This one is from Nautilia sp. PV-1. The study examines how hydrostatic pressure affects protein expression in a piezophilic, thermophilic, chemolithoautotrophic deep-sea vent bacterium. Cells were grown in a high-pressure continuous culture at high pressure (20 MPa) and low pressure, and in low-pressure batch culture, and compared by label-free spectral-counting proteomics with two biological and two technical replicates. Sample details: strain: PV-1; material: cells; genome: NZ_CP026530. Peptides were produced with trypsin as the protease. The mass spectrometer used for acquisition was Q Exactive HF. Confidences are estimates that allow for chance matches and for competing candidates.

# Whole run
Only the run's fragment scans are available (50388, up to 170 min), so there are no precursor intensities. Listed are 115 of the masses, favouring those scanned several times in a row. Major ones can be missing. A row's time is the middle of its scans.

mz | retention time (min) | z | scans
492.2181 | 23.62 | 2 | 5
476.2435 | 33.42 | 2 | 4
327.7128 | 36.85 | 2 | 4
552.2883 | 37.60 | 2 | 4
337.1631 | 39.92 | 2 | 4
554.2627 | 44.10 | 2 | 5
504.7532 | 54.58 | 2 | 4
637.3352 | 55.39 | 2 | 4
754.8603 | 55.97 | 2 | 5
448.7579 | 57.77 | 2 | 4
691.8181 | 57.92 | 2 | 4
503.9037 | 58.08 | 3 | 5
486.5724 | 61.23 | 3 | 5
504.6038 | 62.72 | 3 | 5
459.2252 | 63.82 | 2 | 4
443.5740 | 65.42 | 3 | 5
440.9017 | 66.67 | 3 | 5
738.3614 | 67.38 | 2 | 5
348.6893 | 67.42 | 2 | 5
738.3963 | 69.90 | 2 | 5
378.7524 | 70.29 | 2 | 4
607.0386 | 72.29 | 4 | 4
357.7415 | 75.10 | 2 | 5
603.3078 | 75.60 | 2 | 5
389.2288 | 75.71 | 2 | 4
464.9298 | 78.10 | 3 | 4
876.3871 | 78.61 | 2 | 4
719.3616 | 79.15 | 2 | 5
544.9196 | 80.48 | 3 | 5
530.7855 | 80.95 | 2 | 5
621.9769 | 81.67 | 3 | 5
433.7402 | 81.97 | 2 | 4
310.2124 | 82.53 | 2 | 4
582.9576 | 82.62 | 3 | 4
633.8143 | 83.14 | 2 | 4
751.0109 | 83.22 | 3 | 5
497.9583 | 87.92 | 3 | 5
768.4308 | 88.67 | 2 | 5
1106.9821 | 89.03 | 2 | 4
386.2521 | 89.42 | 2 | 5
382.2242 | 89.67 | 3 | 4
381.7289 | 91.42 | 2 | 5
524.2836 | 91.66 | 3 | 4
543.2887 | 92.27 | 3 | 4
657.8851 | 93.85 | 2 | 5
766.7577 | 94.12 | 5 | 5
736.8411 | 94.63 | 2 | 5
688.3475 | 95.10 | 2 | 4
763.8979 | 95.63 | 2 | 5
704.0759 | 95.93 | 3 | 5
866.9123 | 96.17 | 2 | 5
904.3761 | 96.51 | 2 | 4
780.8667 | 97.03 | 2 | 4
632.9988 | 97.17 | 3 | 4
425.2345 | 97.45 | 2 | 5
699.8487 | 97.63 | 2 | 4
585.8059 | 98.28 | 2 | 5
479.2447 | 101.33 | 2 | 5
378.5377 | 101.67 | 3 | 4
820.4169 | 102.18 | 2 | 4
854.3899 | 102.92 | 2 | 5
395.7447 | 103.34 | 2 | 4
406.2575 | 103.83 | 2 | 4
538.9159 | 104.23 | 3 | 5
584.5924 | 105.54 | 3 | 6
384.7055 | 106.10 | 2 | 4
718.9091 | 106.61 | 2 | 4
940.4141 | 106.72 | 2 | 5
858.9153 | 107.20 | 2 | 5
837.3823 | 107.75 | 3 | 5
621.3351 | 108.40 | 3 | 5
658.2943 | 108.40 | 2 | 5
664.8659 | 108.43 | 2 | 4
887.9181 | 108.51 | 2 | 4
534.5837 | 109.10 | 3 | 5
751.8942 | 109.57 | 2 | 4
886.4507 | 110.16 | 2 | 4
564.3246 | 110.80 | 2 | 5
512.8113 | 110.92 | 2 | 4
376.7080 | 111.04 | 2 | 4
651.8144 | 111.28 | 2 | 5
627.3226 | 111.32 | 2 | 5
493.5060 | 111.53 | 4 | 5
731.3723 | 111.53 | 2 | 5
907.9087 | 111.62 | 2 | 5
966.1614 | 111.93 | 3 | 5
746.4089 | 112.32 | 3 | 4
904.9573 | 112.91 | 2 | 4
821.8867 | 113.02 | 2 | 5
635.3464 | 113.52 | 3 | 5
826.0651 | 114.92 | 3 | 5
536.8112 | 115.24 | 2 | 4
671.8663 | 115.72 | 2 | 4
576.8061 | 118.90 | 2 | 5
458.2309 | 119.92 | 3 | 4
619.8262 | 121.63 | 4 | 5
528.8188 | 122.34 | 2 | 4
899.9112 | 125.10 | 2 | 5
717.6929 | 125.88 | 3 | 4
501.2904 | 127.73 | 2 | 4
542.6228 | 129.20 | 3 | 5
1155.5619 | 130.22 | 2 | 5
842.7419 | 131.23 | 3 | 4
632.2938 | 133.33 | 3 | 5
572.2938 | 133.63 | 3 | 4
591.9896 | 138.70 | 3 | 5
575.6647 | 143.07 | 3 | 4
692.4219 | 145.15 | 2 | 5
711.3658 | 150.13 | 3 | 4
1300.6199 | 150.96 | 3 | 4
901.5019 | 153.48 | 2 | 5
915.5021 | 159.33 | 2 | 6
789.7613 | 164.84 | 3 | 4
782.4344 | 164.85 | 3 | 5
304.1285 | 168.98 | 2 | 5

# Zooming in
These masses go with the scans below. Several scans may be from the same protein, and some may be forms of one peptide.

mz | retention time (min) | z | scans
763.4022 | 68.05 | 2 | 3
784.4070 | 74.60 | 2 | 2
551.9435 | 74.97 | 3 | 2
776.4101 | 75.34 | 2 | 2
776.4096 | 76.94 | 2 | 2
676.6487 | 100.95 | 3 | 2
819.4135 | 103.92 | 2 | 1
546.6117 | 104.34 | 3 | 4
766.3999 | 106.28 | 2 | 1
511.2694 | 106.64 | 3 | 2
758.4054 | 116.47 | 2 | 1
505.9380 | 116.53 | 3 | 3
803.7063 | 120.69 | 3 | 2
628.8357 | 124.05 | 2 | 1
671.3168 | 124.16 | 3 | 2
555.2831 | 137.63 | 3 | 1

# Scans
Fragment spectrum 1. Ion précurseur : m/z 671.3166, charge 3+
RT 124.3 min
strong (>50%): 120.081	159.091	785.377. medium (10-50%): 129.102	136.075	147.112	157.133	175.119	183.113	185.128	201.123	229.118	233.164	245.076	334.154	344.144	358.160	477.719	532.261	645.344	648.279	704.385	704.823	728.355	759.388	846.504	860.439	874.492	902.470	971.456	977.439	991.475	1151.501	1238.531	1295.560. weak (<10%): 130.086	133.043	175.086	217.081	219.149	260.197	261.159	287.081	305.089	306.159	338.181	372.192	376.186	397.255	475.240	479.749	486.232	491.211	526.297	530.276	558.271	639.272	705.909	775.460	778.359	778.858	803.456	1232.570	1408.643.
Possible sequences: {"IDEVFIGSC(+57.02)MTNIGHYR": "99%"}
From: Aconitate hydratase B (acnB, B9L6J0, Nautilia profundicola)
Peak identities: 120.08 = immonium F, 133.04 = immonium C(cam), 136.08 = immonium Y, 175.12 = y1, 201.12 = a2, 217.08 = internal DE-CO, 229.12 = b2, 233.16 = internal FI-CO, 245.08 = internal DE, 261.16 = internal FI, 287.08 = internal GSC(+57.02)-H2O, 305.09 = internal GSC(+57.02), 338.18 = y2, 344.14 = internal DEV, 358.16 = b3, 376.19 = internal EVF, 475.24 = y3, 491.21 = internal DEVF, 532.26 = y4, 639.27 = y11-H2O++, 645.34 = y5, 648.28 = y11++, 704.82 = y12++, 759.39 = y6, 778.36 = y13++, 778.86 = y13++ isotope, 860.44 = y7, 991.48 = y8, 1151.50 = y9, 1238.53 = y10, 1295.56 = y11, 1408.64 = y12

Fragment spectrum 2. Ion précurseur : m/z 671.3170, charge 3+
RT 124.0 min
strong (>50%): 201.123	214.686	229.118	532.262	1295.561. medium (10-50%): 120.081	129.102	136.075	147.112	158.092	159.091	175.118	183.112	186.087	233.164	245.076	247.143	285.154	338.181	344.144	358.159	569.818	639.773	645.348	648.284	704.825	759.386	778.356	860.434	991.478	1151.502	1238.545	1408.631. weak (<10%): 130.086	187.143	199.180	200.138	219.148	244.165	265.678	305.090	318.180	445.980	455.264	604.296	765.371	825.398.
The same precursor as scan 1 and at about the same time. Recurring here: that scan's y8, y9, y10, y11, y11++, y12, y12++ and y13++.
Possible sequences: {"IDEVFIGSC(+57.02)MTNIGHYR": "99%"}
From: Aconitate hydratase B (acnB, B9L6J0, Nautilia profundicola)
Peak identities: 120.08 = immonium F, 136.08 = immonium Y, 158.09 = y1-NH3, 175.12 = y1, 201.12 = a2, 219.15 = internal VF-CO, 229.12 = b2, 245.08 = internal DE, 247.14 = internal VF, 285.15 = internal NIG, 305.09 = internal GSC(+57.02), 318.18 = internal FIG, 338.18 = y2, 344.14 = internal DEV, 358.16 = b3, 532.26 = y4, 604.30 = b5, 639.77 = y11-NH3++, 645.35 = y5, 648.28 = y11++, 704.83 = y12++, 759.39 = y6, 778.36 = y13++, 860.43 = y7, 991.48 = y8, 1151.50 = y9, 1238.55 = y10, 1295.56 = y11, 1408.63 = y12

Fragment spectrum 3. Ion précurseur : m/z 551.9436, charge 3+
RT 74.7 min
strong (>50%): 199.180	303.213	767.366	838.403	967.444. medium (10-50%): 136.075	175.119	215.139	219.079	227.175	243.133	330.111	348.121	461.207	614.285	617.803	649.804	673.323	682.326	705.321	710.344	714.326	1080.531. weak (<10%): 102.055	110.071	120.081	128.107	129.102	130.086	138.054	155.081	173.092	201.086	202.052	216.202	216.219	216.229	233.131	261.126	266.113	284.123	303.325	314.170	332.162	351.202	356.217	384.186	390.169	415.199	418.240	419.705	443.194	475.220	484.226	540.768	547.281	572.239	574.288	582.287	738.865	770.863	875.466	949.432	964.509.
Possible sequences: {"LLEAM(+15.99)IEAGYEDKR": "99%"}
From: Aconitate hydratase B (acnB, B9L6J0, Nautilia profundicola)
Peak identities: 102.06 = immonium E, 136.08 = immonium Y, 173.09 = internal EA-CO, 175.12 = y1, 199.18 = a2, 201.09 = internal EA, 215.14 = internal LE-CO, 219.08 = internal AM(+15.99), 227.18 = b2, 233.13 = internal M(+15.99)I-CO, 243.13 = internal LE, 261.13 = internal M(+15.99)I, 303.21 = y2, 314.17 = internal LEA, 330.11 = internal EAM(+15.99)-H2O, 332.16 = internal AM(+15.99)I, 348.12 = internal EAM(+15.99), 356.22 = b3, 384.19 = y6++, 390.17 = internal M(+15.99)IE, 418.24 = y3, 419.71 = y7++, 461.21 = internal LEAM(+15.99), 475.22 = y8-H2O++, 484.23 = y8++, 540.77 = y9++, 547.28 = y4, 574.29 = b5, 582.29 = y10-CH4SO++, 614.29 = y10++, 617.80 = y11-CH4SO++, 649.80 = y11++, 682.33 = y12-CH4SO++, 705.32 = y12-H2O++, 710.34 = y5, 714.33 = y12++, 738.87 = y13-CH4SO++, 767.37 = y6, 770.86 = y13++, 838.40 = y7, 949.43 = y8-H2O, 967.44 = y8, 1080.53 = y9

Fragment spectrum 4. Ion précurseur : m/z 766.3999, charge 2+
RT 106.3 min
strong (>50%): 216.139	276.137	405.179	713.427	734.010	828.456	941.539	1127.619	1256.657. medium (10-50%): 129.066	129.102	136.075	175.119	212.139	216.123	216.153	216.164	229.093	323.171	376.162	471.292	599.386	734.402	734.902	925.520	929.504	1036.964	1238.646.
Possible sequences: {"M(+15.99)KEWLDNPTLLR": "99%"}
From: Aconitate hydratase B (acnB, B9L6J0, Nautilia profundicola)
Peak identities: 175.12 = y1, 212.14 = b2-CH4SO, 276.14 = b2, 405.18 = b3, 599.39 = y5, 713.43 = y6, 734.40 = parent-CH4SO++, 734.90 = parent-CH4SO++ isotope, 828.46 = y7, 941.54 = y8, 1127.62 = y9, 1238.65 = y10-H2O, 1256.66 = y10

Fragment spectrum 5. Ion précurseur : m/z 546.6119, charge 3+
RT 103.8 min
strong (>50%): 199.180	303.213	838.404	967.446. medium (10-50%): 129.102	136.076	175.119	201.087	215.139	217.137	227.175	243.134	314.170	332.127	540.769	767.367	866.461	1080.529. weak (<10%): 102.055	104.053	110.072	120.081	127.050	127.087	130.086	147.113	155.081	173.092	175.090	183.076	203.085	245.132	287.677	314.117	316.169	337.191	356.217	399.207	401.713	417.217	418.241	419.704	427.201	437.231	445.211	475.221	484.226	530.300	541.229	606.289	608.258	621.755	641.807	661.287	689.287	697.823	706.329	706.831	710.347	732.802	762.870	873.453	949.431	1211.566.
Compared with scan 3, this peptide measures about 16.00 Da lighter. Recurring here: that scan's y5, y6, y7, y7++, y8, y8++, y9 and y9++. Moved by the same mass, divided by the ion's charge: that scan's y10++ to 606.29, y11++ to 641.81, y12++ to 706.33, y13++ to 762.87.
Possible sequences: {"LLEAMIEAGYEDKR": "99%"}
From: Aconitate hydratase B (acnB, B9L6J0, Nautilia profundicola)
Peak identities: 102.06 = immonium E, 104.05 = immonium M, 136.08 = immonium Y, 173.09 = internal EA-CO, 175.09 = internal AM-CO, 175.12 = y1, 183.08 = internal EA-H2O, 199.18 = a2, 201.09 = internal EA, 203.09 = internal AM, 215.14 = internal LE-CO, 217.14 = internal MI-CO, 227.18 = b2, 243.13 = internal LE, 245.13 = internal MI, 303.21 = y2, 314.12 = internal EAM-H2O, 314.17 = internal LEA, 316.17 = internal AMI, 332.13 = internal EAM, 356.22 = b3, 418.24 = y3, 419.70 = y7++, 445.21 = internal LEAM, 475.22 = y8-H2O++, 484.23 = y8++, 540.77 = y9++, 606.29 = y10++, 641.81 = y11++, 706.33 = y12++, 710.35 = y5, 762.87 = y13++, 767.37 = y6, 838.40 = y7, 949.43 = y8-H2O, 967.45 = y8, 1080.53 = y9, 1211.57 = y10

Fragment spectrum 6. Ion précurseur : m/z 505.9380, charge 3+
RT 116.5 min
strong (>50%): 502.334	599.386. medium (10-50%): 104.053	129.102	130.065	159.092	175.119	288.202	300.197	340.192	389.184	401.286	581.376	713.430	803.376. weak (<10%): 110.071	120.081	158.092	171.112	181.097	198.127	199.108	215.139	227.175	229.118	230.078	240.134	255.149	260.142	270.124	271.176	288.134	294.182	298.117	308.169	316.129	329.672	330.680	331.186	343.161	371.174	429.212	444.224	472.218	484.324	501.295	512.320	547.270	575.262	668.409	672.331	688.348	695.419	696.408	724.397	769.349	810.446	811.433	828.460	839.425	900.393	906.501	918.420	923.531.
Compared with scan 4, the neutral mass is about 15.99 Da lighter. Shared peaks include that scan's y1, y5, y6 and y7. Shifted by that mass: scan 4's b2 to 260.14, b3 to 389.18.
Possible sequences: {"MKEWLDNPTLLR": "98%"}
From: Aconitate hydratase B (acnB, B9L6J0, Nautilia profundicola)
Peak identities: 104.05 = immonium M, 158.09 = y1-NH3, 159.09 = immonium W, 171.11 = internal PT-CO, 175.12 = y1, 181.10 = internal PT-H2O, 199.11 = internal PT, 215.14 = internal TL, 227.18 = internal LL, 229.12 = internal LD, 230.08 = internal DN, 260.14 = b2, 271.18 = y2-NH3, 288.13 = b4++, 288.20 = y2, 298.12 = internal EW-H2O, 300.20 = y5++, 316.13 = internal EW, 343.16 = internal LDN, 371.17 = b3-H2O, 389.18 = b3, 401.29 = y3, 429.21 = internal EWL, 444.22 = internal KEW, 484.32 = y4-H2O, 502.33 = y4, 547.27 = a4, 575.26 = b4, 581.38 = y5-H2O, 599.39 = y5, 688.35 = b5, 695.42 = y6-H2O, 696.41 = y6-NH3, 713.43 = y6, 803.38 = b6, 810.45 = y7-H2O, 811.43 = y7-NH3, 828.46 = y7, 900.39 = b7-NH3, 923.53 = y8-H2O

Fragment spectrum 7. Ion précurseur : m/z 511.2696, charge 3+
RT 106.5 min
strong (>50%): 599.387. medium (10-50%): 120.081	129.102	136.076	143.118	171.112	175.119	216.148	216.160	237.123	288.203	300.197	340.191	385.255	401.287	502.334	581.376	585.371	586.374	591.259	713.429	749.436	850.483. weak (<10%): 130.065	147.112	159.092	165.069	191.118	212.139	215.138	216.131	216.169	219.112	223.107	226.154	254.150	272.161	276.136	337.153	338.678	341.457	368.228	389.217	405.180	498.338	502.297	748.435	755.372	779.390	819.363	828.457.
The same neutral mass as scan 4, at another charge and at about the same time. The peaks in common include that scan's b2, b3, y1, y5, y6 and y7.
Possible sequences: {"M(+15.99)KEWLDNPTLLR": "99%"}
From: Aconitate hydratase B (acnB, B9L6J0, Nautilia profundicola)
Peak identities: 159.09 = immonium W, 175.12 = y1, 212.14 = b2-CH4SO, 276.14 = b2, 288.20 = y2, 300.20 = y5++, 401.29 = y3, 405.18 = b3, 502.33 = y4, 581.38 = y5-H2O, 591.26 = b4, 599.39 = y5, 713.43 = y6, 755.37 = b6-CH4SO, 819.36 = b6, 828.46 = y7
Probable co-eluting peptide: GLTYSIPIR (2+, m/z 510.30): 171.11 = b2, 272.16 = b3, 385.26 = y3, 498.34 = y4, 585.37 = y5, 748.44 = y6

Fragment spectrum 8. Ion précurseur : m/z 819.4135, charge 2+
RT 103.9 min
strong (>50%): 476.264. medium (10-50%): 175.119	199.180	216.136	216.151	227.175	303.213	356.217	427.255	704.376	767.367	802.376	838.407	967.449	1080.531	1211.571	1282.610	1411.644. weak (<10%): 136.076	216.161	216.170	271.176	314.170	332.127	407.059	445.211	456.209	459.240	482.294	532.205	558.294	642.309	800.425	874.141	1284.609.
Same neutral mass as scan 5, in a different charge state and at about the same time. The peaks in common include that scan's b3, y1, y2, y6, y7, y8, y9 and y10.
Possible sequences: {"LLEAMIEAGYEDKR": "99%"}
From: Aconitate hydratase B (acnB, B9L6J0, Nautilia profundicola)
Peak identities: 136.08 = immonium Y, 175.12 = y1, 199.18 = a2, 227.18 = b2, 303.21 = y2, 314.17 = internal LEA, 332.13 = internal EAM, 356.22 = b3, 427.26 = b4, 445.21 = internal LEAM, 558.29 = b5, 767.37 = y6, 800.43 = b7, 838.41 = y7, 967.45 = y8, 1080.53 = y9, 1211.57 = y10, 1282.61 = y11, 1411.64 = y12

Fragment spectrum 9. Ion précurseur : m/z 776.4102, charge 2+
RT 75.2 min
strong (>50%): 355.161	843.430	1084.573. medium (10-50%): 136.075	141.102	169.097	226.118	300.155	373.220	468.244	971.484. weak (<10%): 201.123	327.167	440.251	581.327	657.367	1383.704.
Possible sequences: {"(+26.02)-AAGEILQGEGQVPTR": "90%"}
From: Aconitate hydratase B (acnB, B9L6J0, Nautilia profundicola)
Peak identities: 141.10 = a2, 169.10 = b2, 226.12 = b3, 300.16 = internal GEI, 327.17 = a4, 355.16 = b4, 373.22 = y3, 440.25 = a5, 468.24 = b5, 581.33 = b6, 657.37 = y6, 843.43 = y8, 971.48 = y9, 1084.57 = y10

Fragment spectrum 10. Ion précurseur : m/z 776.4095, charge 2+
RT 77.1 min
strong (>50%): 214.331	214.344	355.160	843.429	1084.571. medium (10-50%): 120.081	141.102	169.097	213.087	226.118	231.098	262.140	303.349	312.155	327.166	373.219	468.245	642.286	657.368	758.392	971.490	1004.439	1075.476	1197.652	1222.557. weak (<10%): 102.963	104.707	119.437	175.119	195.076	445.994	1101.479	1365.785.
The same precursor as scan 9, but 2 min later. Shared peaks include scan 9's b3, b4, b5, y3, y6, y8, y9 and y10.
Possible sequences: {"(+26.02)-AAGEILQGEGQVPTR": "85%"}
From: Aconitate hydratase B (acnB, B9L6J0, Nautilia profundicola)
Peak identities: 141.10 = a2, 169.10 = b2, 175.12 = y1, 226.12 = b3, 327.17 = a4, 355.16 = b4, 373.22 = y3, 468.25 = b5, 657.37 = y6, 843.43 = y8, 971.49 = y9, 1084.57 = y10, 1197.65 = y11

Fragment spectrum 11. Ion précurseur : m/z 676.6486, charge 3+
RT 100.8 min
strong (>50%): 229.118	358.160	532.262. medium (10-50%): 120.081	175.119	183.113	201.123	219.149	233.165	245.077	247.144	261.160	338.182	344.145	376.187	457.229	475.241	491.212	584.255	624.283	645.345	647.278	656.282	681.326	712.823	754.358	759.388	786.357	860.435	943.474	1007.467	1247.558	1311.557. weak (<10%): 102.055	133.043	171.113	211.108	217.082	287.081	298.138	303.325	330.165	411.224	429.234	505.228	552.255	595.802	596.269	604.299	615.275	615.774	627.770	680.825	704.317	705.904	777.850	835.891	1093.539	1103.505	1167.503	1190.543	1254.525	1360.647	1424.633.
Relative to scan 2, this peptide measures about 15.99 Da heavier. Recurring here: that scan's b3, b5, y1, y2, y4, y5, y6 and y7. Shifted by that mass, divided by the ion's charge: scan 2's y8 to 1007.47, y9 to 1167.50, y10 to 1254.53, y11 to 1311.56, y11++ to 656.28.
Possible sequences: {"IDEVFIGSC(+57.02)M(+15.99)TNIGHYR": "99%"}
From: Aconitate hydratase B (acnB, B9L6J0, Nautilia profundicola)
Peak identities: 102.06 = immonium E, 120.08 = immonium F, 133.04 = immonium C(cam), 171.11 = internal IG, 175.12 = y1, 201.12 = a2, 211.11 = b2-H2O, 217.08 = internal DE-CO, 219.15 = internal VF-CO, 229.12 = b2, 233.17 = internal FI-CO, 245.08 = internal DE, 247.14 = internal VF, 261.16 = internal FI, 330.17 = a3, 338.18 = y2, 344.15 = internal DEV, 358.16 = b3, 376.19 = internal EVF, 429.23 = a4, 457.23 = b4, 475.24 = y3, 491.21 = internal DEVF, 532.26 = y4, 552.26 = y9-CH4SO++, 584.26 = y9++, 604.30 = b5, 624.28 = y11-CH4SO++, 627.77 = y10++, 645.35 = y5, 647.28 = y11-H2O++, 656.28 = y11++, 680.83 = y12-CH4SO++, 681.33 = y12-CH4SO++ isotope, 704.32 = y12-NH3++, 712.82 = y12++, 754.36 = y13-CH4SO++, 759.39 = y6, 777.85 = y13-NH3++, 786.36 = y13++, 835.89 = y14++, 860.44 = y7, 943.47 = y8-CH4SO, 1007.47 = y8, 1103.51 = y9-CH4SO, 1167.50 = y9, 1190.54 = y10-CH4SO, 1247.56 = y11-CH4SO, 1254.53 = y10, 1311.56 = y11, 1360.65 = y12-CH4SO, 1424.63 = y12

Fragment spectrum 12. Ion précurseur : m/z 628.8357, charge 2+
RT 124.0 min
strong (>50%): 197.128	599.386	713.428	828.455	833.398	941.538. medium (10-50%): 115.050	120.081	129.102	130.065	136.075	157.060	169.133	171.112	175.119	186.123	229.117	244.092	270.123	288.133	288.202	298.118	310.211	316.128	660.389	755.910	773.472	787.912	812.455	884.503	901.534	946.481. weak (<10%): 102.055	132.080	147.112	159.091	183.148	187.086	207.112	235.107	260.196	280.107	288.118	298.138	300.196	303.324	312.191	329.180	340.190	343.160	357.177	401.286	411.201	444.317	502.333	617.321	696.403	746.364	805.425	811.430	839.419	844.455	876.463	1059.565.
Against scan 6, this peptide measures about 259.14 Da lighter. Recurring here: that scan's y1, y2, y3, y4, y5, y5++, y6 and y7. Moved by the same mass: that scan's b4 to 316.13 (b2 here).
Possible sequences: {"EWLDNPTLLR": "99%"}
From: Aconitate hydratase B (acnB, B9L6J0, Nautilia profundicola)
Peak identities: 102.06 = a1, 159.09 = immonium W, 175.12 = y1, 229.12 = internal LD, 288.13 = a2, 288.20 = y2, 298.12 = b2-H2O, 300.20 = y5++, 312.19 = internal PTL, 316.13 = b2, 343.16 = internal LDN, 401.29 = y3, 411.20 = b3-H2O, 502.33 = y4, 599.39 = y5, 696.40 = y6-NH3, 713.43 = y6, 811.43 = y7-NH3, 828.46 = y7, 941.54 = y8
Probable co-eluting peptide: GGEIQLTDALLK (2+, m/z 629.36): 115.05 = b2, 147.11 = y1, 244.09 = b3, 260.20 = y2, 357.18 = b4, 444.32 = y4, 660.39 = y6, 773.47 = y7, 901.53 = y8

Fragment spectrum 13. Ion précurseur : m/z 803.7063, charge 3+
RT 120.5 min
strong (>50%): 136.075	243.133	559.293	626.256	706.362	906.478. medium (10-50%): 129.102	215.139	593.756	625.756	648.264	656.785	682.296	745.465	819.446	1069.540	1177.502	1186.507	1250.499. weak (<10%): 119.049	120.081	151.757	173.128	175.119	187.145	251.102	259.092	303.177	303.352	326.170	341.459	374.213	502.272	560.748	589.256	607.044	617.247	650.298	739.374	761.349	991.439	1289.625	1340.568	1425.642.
Possible sequences: {"M(+15.99)DKEQLTEEGYYSIFGQAGAR": "99%"}
From: Aconitate hydratase B (acnB, B9L6J0, Nautilia profundicola)
Peak identities: 120.08 = immonium F, 136.08 = immonium Y, 175.12 = y1, 187.15 = internal LT-CO, 215.14 = internal LT, 251.10 = internal YS, 259.09 = internal EE, 303.18 = y3, 374.21 = y4, 502.27 = y5, 559.29 = y6, 560.75 = b9++, 589.26 = b10++, 648.26 = b5, 706.36 = y7, 761.35 = b6, 819.45 = y8, 906.48 = y9, 991.44 = b8, 1069.54 = y10, 1177.50 = b10, 1289.63 = y12, 1340.57 = b11

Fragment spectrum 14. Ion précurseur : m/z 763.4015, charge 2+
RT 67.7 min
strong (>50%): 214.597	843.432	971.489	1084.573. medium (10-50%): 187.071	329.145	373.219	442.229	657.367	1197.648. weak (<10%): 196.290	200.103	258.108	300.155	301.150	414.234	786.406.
Compared with scan 10, the neutral mass is about 26.02 Da lighter. Shared peaks include scan 10's y3, y6, y8, y9, y10 and y11. Shifted by that mass: scan 10's b3 to 200.10, b4 to 329.15, b5 to 442.23.
Possible sequences: {"AAGEILQGEGQVPTR": "99%"}
From: Aconitate hydratase B (acnB, B9L6J0, Nautilia profundicola)
Peak identities: 187.07 = internal GE, 200.10 = b3, 258.11 = internal AGE, 300.16 = internal GEI, 301.15 = a4, 329.15 = b4, 373.22 = y3, 414.23 = a5, 442.23 = b5, 657.37 = y6, 786.41 = y7, 843.43 = y8, 971.49 = y9, 1084.57 = y10, 1197.65 = y11

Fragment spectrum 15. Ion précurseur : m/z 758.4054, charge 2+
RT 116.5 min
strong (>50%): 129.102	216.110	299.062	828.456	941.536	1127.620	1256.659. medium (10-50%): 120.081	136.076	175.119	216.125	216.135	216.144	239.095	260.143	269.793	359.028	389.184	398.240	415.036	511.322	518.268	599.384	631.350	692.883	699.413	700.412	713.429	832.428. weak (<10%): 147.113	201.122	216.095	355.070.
Same neutral mass as scan 6, at another charge and at about the same time. Recurring here: that scan's b2, b3, y1, y5, y6 and y7.
Possible sequences: {"MKEWLDNPTLLR": "99%"}
From: Aconitate hydratase B (acnB, B9L6J0, Nautilia profundicola)
Peak identities: 175.12 = y1, 260.14 = b2, 389.18 = b3, 599.38 = y5, 692.88 = y11++, 713.43 = y6, 828.46 = y7, 941.54 = y8, 1127.62 = y9, 1256.66 = y10

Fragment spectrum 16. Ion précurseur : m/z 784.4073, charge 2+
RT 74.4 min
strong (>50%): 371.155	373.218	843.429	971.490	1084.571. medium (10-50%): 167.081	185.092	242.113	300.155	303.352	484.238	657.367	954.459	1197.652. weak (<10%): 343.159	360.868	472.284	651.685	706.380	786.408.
Compared with scan 14, this peptide measures about 42.01 Da heavier. Recurring here: scan 14's y3, y6, y7, y8, y9, y10 and y11. Moved by the same mass: that scan's b3 to 242.11, b4 to 371.16, b5 to 484.24.
Possible sequences: {"(+42.01)-AAGEILQGEGQVPTR": "90%"}
From: Aconitate hydratase B (acnB, B9L6J0, Nautilia profundicola)
Peak identities: 167.08 = b2-H2O, 185.09 = b2, 242.11 = b3, 300.16 = internal GEI, 343.16 = a4, 371.16 = b4, 373.22 = y3, 472.28 = y4, 484.24 = b5, 657.37 = y6, 786.41 = y7, 843.43 = y8, 954.46 = y9-NH3, 971.49 = y9, 1084.57 = y10, 1197.65 = y11

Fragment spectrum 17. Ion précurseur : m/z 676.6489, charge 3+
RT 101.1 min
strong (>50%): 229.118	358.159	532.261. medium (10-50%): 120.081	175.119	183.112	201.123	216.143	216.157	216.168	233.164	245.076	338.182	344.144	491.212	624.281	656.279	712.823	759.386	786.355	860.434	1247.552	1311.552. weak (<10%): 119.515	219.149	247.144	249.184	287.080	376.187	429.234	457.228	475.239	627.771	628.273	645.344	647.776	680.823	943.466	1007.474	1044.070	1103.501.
Same precursor as scan 11 and at about the same time. Recurring here: scan 11's y6, y7, y8, y10++, y11, y11++, y12++ and y13++.
Possible sequences: {"IDEVFIGSC(+57.02)M(+15.99)TNIGHYR": "99%"}
From: Aconitate hydratase B (acnB, B9L6J0, Nautilia profundicola)
Peak identities: 120.08 = immonium F, 175.12 = y1, 201.12 = a2, 219.15 = internal VF-CO, 229.12 = b2, 245.08 = internal DE, 247.14 = internal VF, 338.18 = y2, 344.14 = internal DEV, 358.16 = b3, 376.19 = internal EVF, 429.23 = a4, 457.23 = b4, 475.24 = y3, 491.21 = internal DEVF, 532.26 = y4, 624.28 = y11-CH4SO++, 627.77 = y10++, 628.27 = y10++ isotope, 645.34 = y5, 656.28 = y11++, 680.82 = y12-CH4SO++, 712.82 = y12++, 759.39 = y6, 786.36 = y13++, 860.43 = y7, 943.47 = y8-CH4SO, 1007.47 = y8, 1103.50 = y9-CH4SO, 1247.55 = y11-CH4SO, 1311.55 = y11

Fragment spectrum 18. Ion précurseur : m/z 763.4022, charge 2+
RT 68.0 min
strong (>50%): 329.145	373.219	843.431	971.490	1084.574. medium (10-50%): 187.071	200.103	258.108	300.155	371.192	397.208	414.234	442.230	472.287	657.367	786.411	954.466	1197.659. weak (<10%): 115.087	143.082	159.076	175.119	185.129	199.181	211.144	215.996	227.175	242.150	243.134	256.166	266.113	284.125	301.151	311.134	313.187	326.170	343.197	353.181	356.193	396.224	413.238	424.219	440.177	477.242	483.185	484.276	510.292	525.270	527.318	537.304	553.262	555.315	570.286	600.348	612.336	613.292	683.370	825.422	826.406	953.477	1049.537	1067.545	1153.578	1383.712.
The same precursor as scan 14 and at about the same time. The peaks in common include scan 14's b5, y3, y6, y7, y8, y9, y10 and y11.
Possible sequences: {"AAGEILQGEGQVPTR": "99%"}
From: Aconitate hydratase B (acnB, B9L6J0, Nautilia profundicola)
Peak identities: 115.09 = a2, 143.08 = b2, 159.08 = internal GE-CO, 175.12 = y1, 187.07 = internal GE, 199.18 = internal IL-CO, 200.10 = b3, 227.18 = internal IL, 242.15 = internal LQ, 243.13 = internal EI, 258.11 = internal AGE, 300.16 = internal GEI, 301.15 = a4, 311.13 = b4-H2O, 329.15 = b4, 356.19 = y3-NH3, 371.19 = internal AGEI, 373.22 = y3, 413.24 = internal GEIL, 414.23 = a5, 424.22 = b5-H2O, 442.23 = b5, 472.29 = y4, 477.24 = y9-H2O++, 484.28 = internal EILQ, 527.32 = a6, 537.30 = b6-H2O, 555.32 = b6, 600.35 = y5, 657.37 = y6, 683.37 = b7, 786.41 = y7, 825.42 = y8-H2O, 826.41 = y8-NH3, 843.43 = y8, 953.48 = y9-H2O, 954.47 = y9-NH3, 971.49 = y9, 1067.55 = y10-NH3, 1084.57 = y10, 1153.58 = b12, 1197.66 = y11, 1383.71 = y13

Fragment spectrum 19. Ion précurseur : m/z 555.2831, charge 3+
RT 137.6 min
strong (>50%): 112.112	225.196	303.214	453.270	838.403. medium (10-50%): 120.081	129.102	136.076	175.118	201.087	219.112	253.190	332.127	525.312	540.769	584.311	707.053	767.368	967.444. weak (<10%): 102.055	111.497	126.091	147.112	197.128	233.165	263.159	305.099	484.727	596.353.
Relative to scan 5, this peptide measures about 26.01 Da heavier. The peaks in common include scan 5's y1, y2, y6, y7, y8 and y9++. Shifted by that mass: that scan's b2 to 253.19.
Possible sequences: {"(+26.02)-LLEAMIEAGYEDKR": "90%"}
From: Aconitate hydratase B (acnB, B9L6J0, Nautilia profundicola)
Peak identities: 102.06 = immonium E, 112.11 = a1, 136.08 = immonium Y, 175.12 = y1, 201.09 = internal EA, 225.20 = a2, 253.19 = b2, 303.21 = y2, 332.13 = internal EAM, 453.27 = b4, 540.77 = y9++, 584.31 = b5, 767.37 = y6, 838.40 = y7, 967.44 = y8

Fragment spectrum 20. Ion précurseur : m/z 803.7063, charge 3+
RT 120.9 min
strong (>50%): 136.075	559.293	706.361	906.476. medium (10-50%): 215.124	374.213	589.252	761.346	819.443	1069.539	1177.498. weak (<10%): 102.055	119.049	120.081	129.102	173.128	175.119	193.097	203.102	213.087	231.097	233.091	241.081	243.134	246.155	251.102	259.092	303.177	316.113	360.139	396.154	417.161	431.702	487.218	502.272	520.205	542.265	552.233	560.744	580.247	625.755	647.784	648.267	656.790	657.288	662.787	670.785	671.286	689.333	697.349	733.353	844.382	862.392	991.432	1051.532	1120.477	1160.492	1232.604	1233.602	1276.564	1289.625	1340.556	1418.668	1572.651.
Same precursor as scan 13 and at about the same time. Shared peaks include that scan's y4, y5, y6, y7, y8, y9, y10 and y12.
Possible sequences: {"M(+15.99)DKEQLTEEGYYSIFGQAGAR": "99%"}
From: Aconitate hydratase B (acnB, B9L6J0, Nautilia profundicola)
Peak identities: 102.06 = immonium E, 120.08 = immonium F, 136.08 = immonium Y, 175.12 = y1, 203.10 = internal TE-CO, 213.09 = internal TE-H2O, 231.10 = internal TE, 233.09 = internal YS-H2O, 241.08 = internal EE-H2O, 246.16 = y2, 251.10 = internal YS, 259.09 = internal EE, 303.18 = y3, 316.11 = internal EEG, 360.14 = internal TEE, 374.21 = y4, 417.16 = internal TEEG, 431.70 = b7++, 487.22 = b8-H2O++, 502.27 = y5, 520.21 = b4, 542.27 = y6-NH3, 552.23 = b9-NH3++, 559.29 = y6, 560.74 = b9++, 580.25 = b10-H2O++, 589.25 = b10++, 648.27 = b5, 670.79 = b11++, 671.29 = b11++ isotope, 689.33 = y7-NH3, 697.35 = b6-CH4SO, 706.36 = y7, 733.35 = a6, 761.35 = b6, 819.44 = y8, 844.38 = b7-H2O, 862.39 = b7, 906.48 = y9, 991.43 = b8, 1051.53 = y10-H2O, 1069.54 = y10, 1120.48 = b9, 1177.50 = b10, 1232.60 = y11, 1276.56 = b11-CH4SO, 1289.63 = y12, 1340.56 = b11, 1418.67 = y13, 1572.65 = b13-H2O

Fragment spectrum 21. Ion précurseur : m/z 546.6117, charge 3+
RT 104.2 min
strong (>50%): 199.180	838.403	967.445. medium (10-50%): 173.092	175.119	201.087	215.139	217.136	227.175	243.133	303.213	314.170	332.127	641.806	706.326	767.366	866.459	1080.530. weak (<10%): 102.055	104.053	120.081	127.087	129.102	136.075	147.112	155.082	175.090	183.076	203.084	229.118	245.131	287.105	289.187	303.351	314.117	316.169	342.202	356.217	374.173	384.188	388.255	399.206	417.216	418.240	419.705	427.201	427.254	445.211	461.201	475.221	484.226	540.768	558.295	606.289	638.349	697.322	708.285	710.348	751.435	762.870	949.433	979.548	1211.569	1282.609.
Same precursor as scan 5 and at about the same time. The peaks in common include scan 5's y8++, y9, y9++, y10, y10++, y11++, y12++ and y13++.
Possible sequences: {"LLEAMIEAGYEDKR": "99%"}
From: Aconitate hydratase B (acnB, B9L6J0, Nautilia profundicola)
Peak identities: 102.06 = immonium E, 104.05 = immonium M, 136.08 = immonium Y, 173.09 = internal EA-CO, 175.09 = internal AM-CO, 175.12 = y1, 183.08 = internal EA-H2O, 199.18 = a2, 201.09 = internal EA, 203.08 = internal AM, 215.14 = internal LE-CO, 217.14 = internal MI-CO, 227.18 = b2, 243.13 = internal LE, 245.13 = internal MI, 303.21 = y2, 314.12 = internal EAM-H2O, 314.17 = internal LEA, 316.17 = internal AMI, 332.13 = internal EAM, 356.22 = b3, 374.17 = internal MIE, 384.19 = y6++, 418.24 = y3, 419.71 = y7++, 427.25 = b4, 445.21 = internal LEAM, 475.22 = y8-H2O++, 484.23 = y8++, 540.77 = y9++, 558.30 = b5, 606.29 = y10++, 641.81 = y11++, 697.32 = y12-H2O++, 706.33 = y12++, 710.35 = y5, 762.87 = y13++, 767.37 = y6, 838.40 = y7, 949.43 = y8-H2O, 967.45 = y8, 1080.53 = y9, 1211.57 = y10, 1282.61 = y11

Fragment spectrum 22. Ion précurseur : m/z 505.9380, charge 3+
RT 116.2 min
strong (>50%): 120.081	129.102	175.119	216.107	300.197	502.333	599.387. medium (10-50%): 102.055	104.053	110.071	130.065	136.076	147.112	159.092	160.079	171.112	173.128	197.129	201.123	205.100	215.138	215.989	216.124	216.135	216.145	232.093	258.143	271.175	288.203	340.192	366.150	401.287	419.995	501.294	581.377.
Same precursor as scan 6 and at about the same time. The peaks in common include scan 6's y1, y2, y3, y4, y5 and y5++.
Possible sequences: {"MKEWLDNPTLLR": "90%"}
From: Aconitate hydratase B (acnB, B9L6J0, Nautilia profundicola)
Peak identities: 102.06 = immonium E, 104.05 = immonium M, 159.09 = immonium W, 175.12 = y1, 271.18 = y2-NH3, 288.20 = y2, 300.20 = y5++, 401.29 = y3, 502.33 = y4, 581.38 = y5-H2O, 599.39 = y5

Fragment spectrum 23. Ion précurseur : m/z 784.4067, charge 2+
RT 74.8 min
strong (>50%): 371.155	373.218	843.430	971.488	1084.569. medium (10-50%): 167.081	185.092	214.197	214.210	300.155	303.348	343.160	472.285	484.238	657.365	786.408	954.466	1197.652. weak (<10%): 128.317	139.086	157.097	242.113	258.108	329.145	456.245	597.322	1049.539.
Same precursor as scan 16 and at about the same time. Recurring here: that scan's y3, y4, y6, y7, y8, y9, y10 and y11.
Possible sequences: {"(+42.01)-AAGEILQGEGQVPTR": "85%"}
From: Aconitate hydratase B (acnB, B9L6J0, Nautilia profundicola)
Peak identities: 157.10 = a2, 167.08 = b2-H2O, 185.09 = b2, 242.11 = b3, 258.11 = internal AGE, 300.16 = internal GEI, 343.16 = a4, 371.16 = b4, 373.22 = y3, 456.25 = a5, 472.29 = y4, 484.24 = b5, 597.32 = b6, 657.37 = y6, 786.41 = y7, 843.43 = y8, 954.47 = y9-NH3, 971.49 = y9, 1084.57 = y10, 1197.65 = y11

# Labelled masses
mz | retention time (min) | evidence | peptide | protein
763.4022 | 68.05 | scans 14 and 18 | AAGEILQGEGQVPTR | acnB
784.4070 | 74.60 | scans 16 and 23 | (+42.01)-AAGEILQGEGQVPTR | acnB
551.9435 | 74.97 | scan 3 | LLEAM(+15.99)IEAGYEDKR | acnB
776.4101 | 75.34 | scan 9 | (+26.02)-AAGEILQGEGQVPTR | acnB
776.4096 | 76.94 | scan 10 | (+26.02)-AAGEILQGEGQVPTR | acnB
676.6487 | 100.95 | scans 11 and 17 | IDEVFIGSC(+57.02)M(+15.99)TNIGHYR | acnB
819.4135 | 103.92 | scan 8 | LLEAMIEAGYEDKR | acnB
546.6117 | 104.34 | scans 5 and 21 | LLEAMIEAGYEDKR | acnB
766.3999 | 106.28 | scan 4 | M(+15.99)KEWLDNPTLLR | acnB
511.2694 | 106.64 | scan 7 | M(+15.99)KEWLDNPTLLR | acnB
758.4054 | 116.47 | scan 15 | MKEWLDNPTLLR | acnB
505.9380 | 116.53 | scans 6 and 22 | MKEWLDNPTLLR | acnB
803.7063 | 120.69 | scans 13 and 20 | M(+15.99)DKEQLTEEGYYSIFGQAGAR | acnB
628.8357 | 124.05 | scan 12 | EWLDNPTLLR | acnB
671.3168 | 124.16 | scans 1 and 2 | IDEVFIGSC(+57.02)MTNIGHYR | acnB
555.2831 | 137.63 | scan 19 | (+26.02)-LLEAMIEAGYEDKR | acnB

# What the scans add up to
- Scans 1, 2, 3, 4, 5, 6, 7, 8, 9, 10, 11, 12, 13, 14, 15, 16, 17, 18, 19, 20, 21, 22 and 23: 6 peptides of Aconitate hydratase B (acnB, B9L6J0, Nautilia profundicola). These scans cover residues 622-635, 644-655, 703-734 and 743-763 of its 864 residues.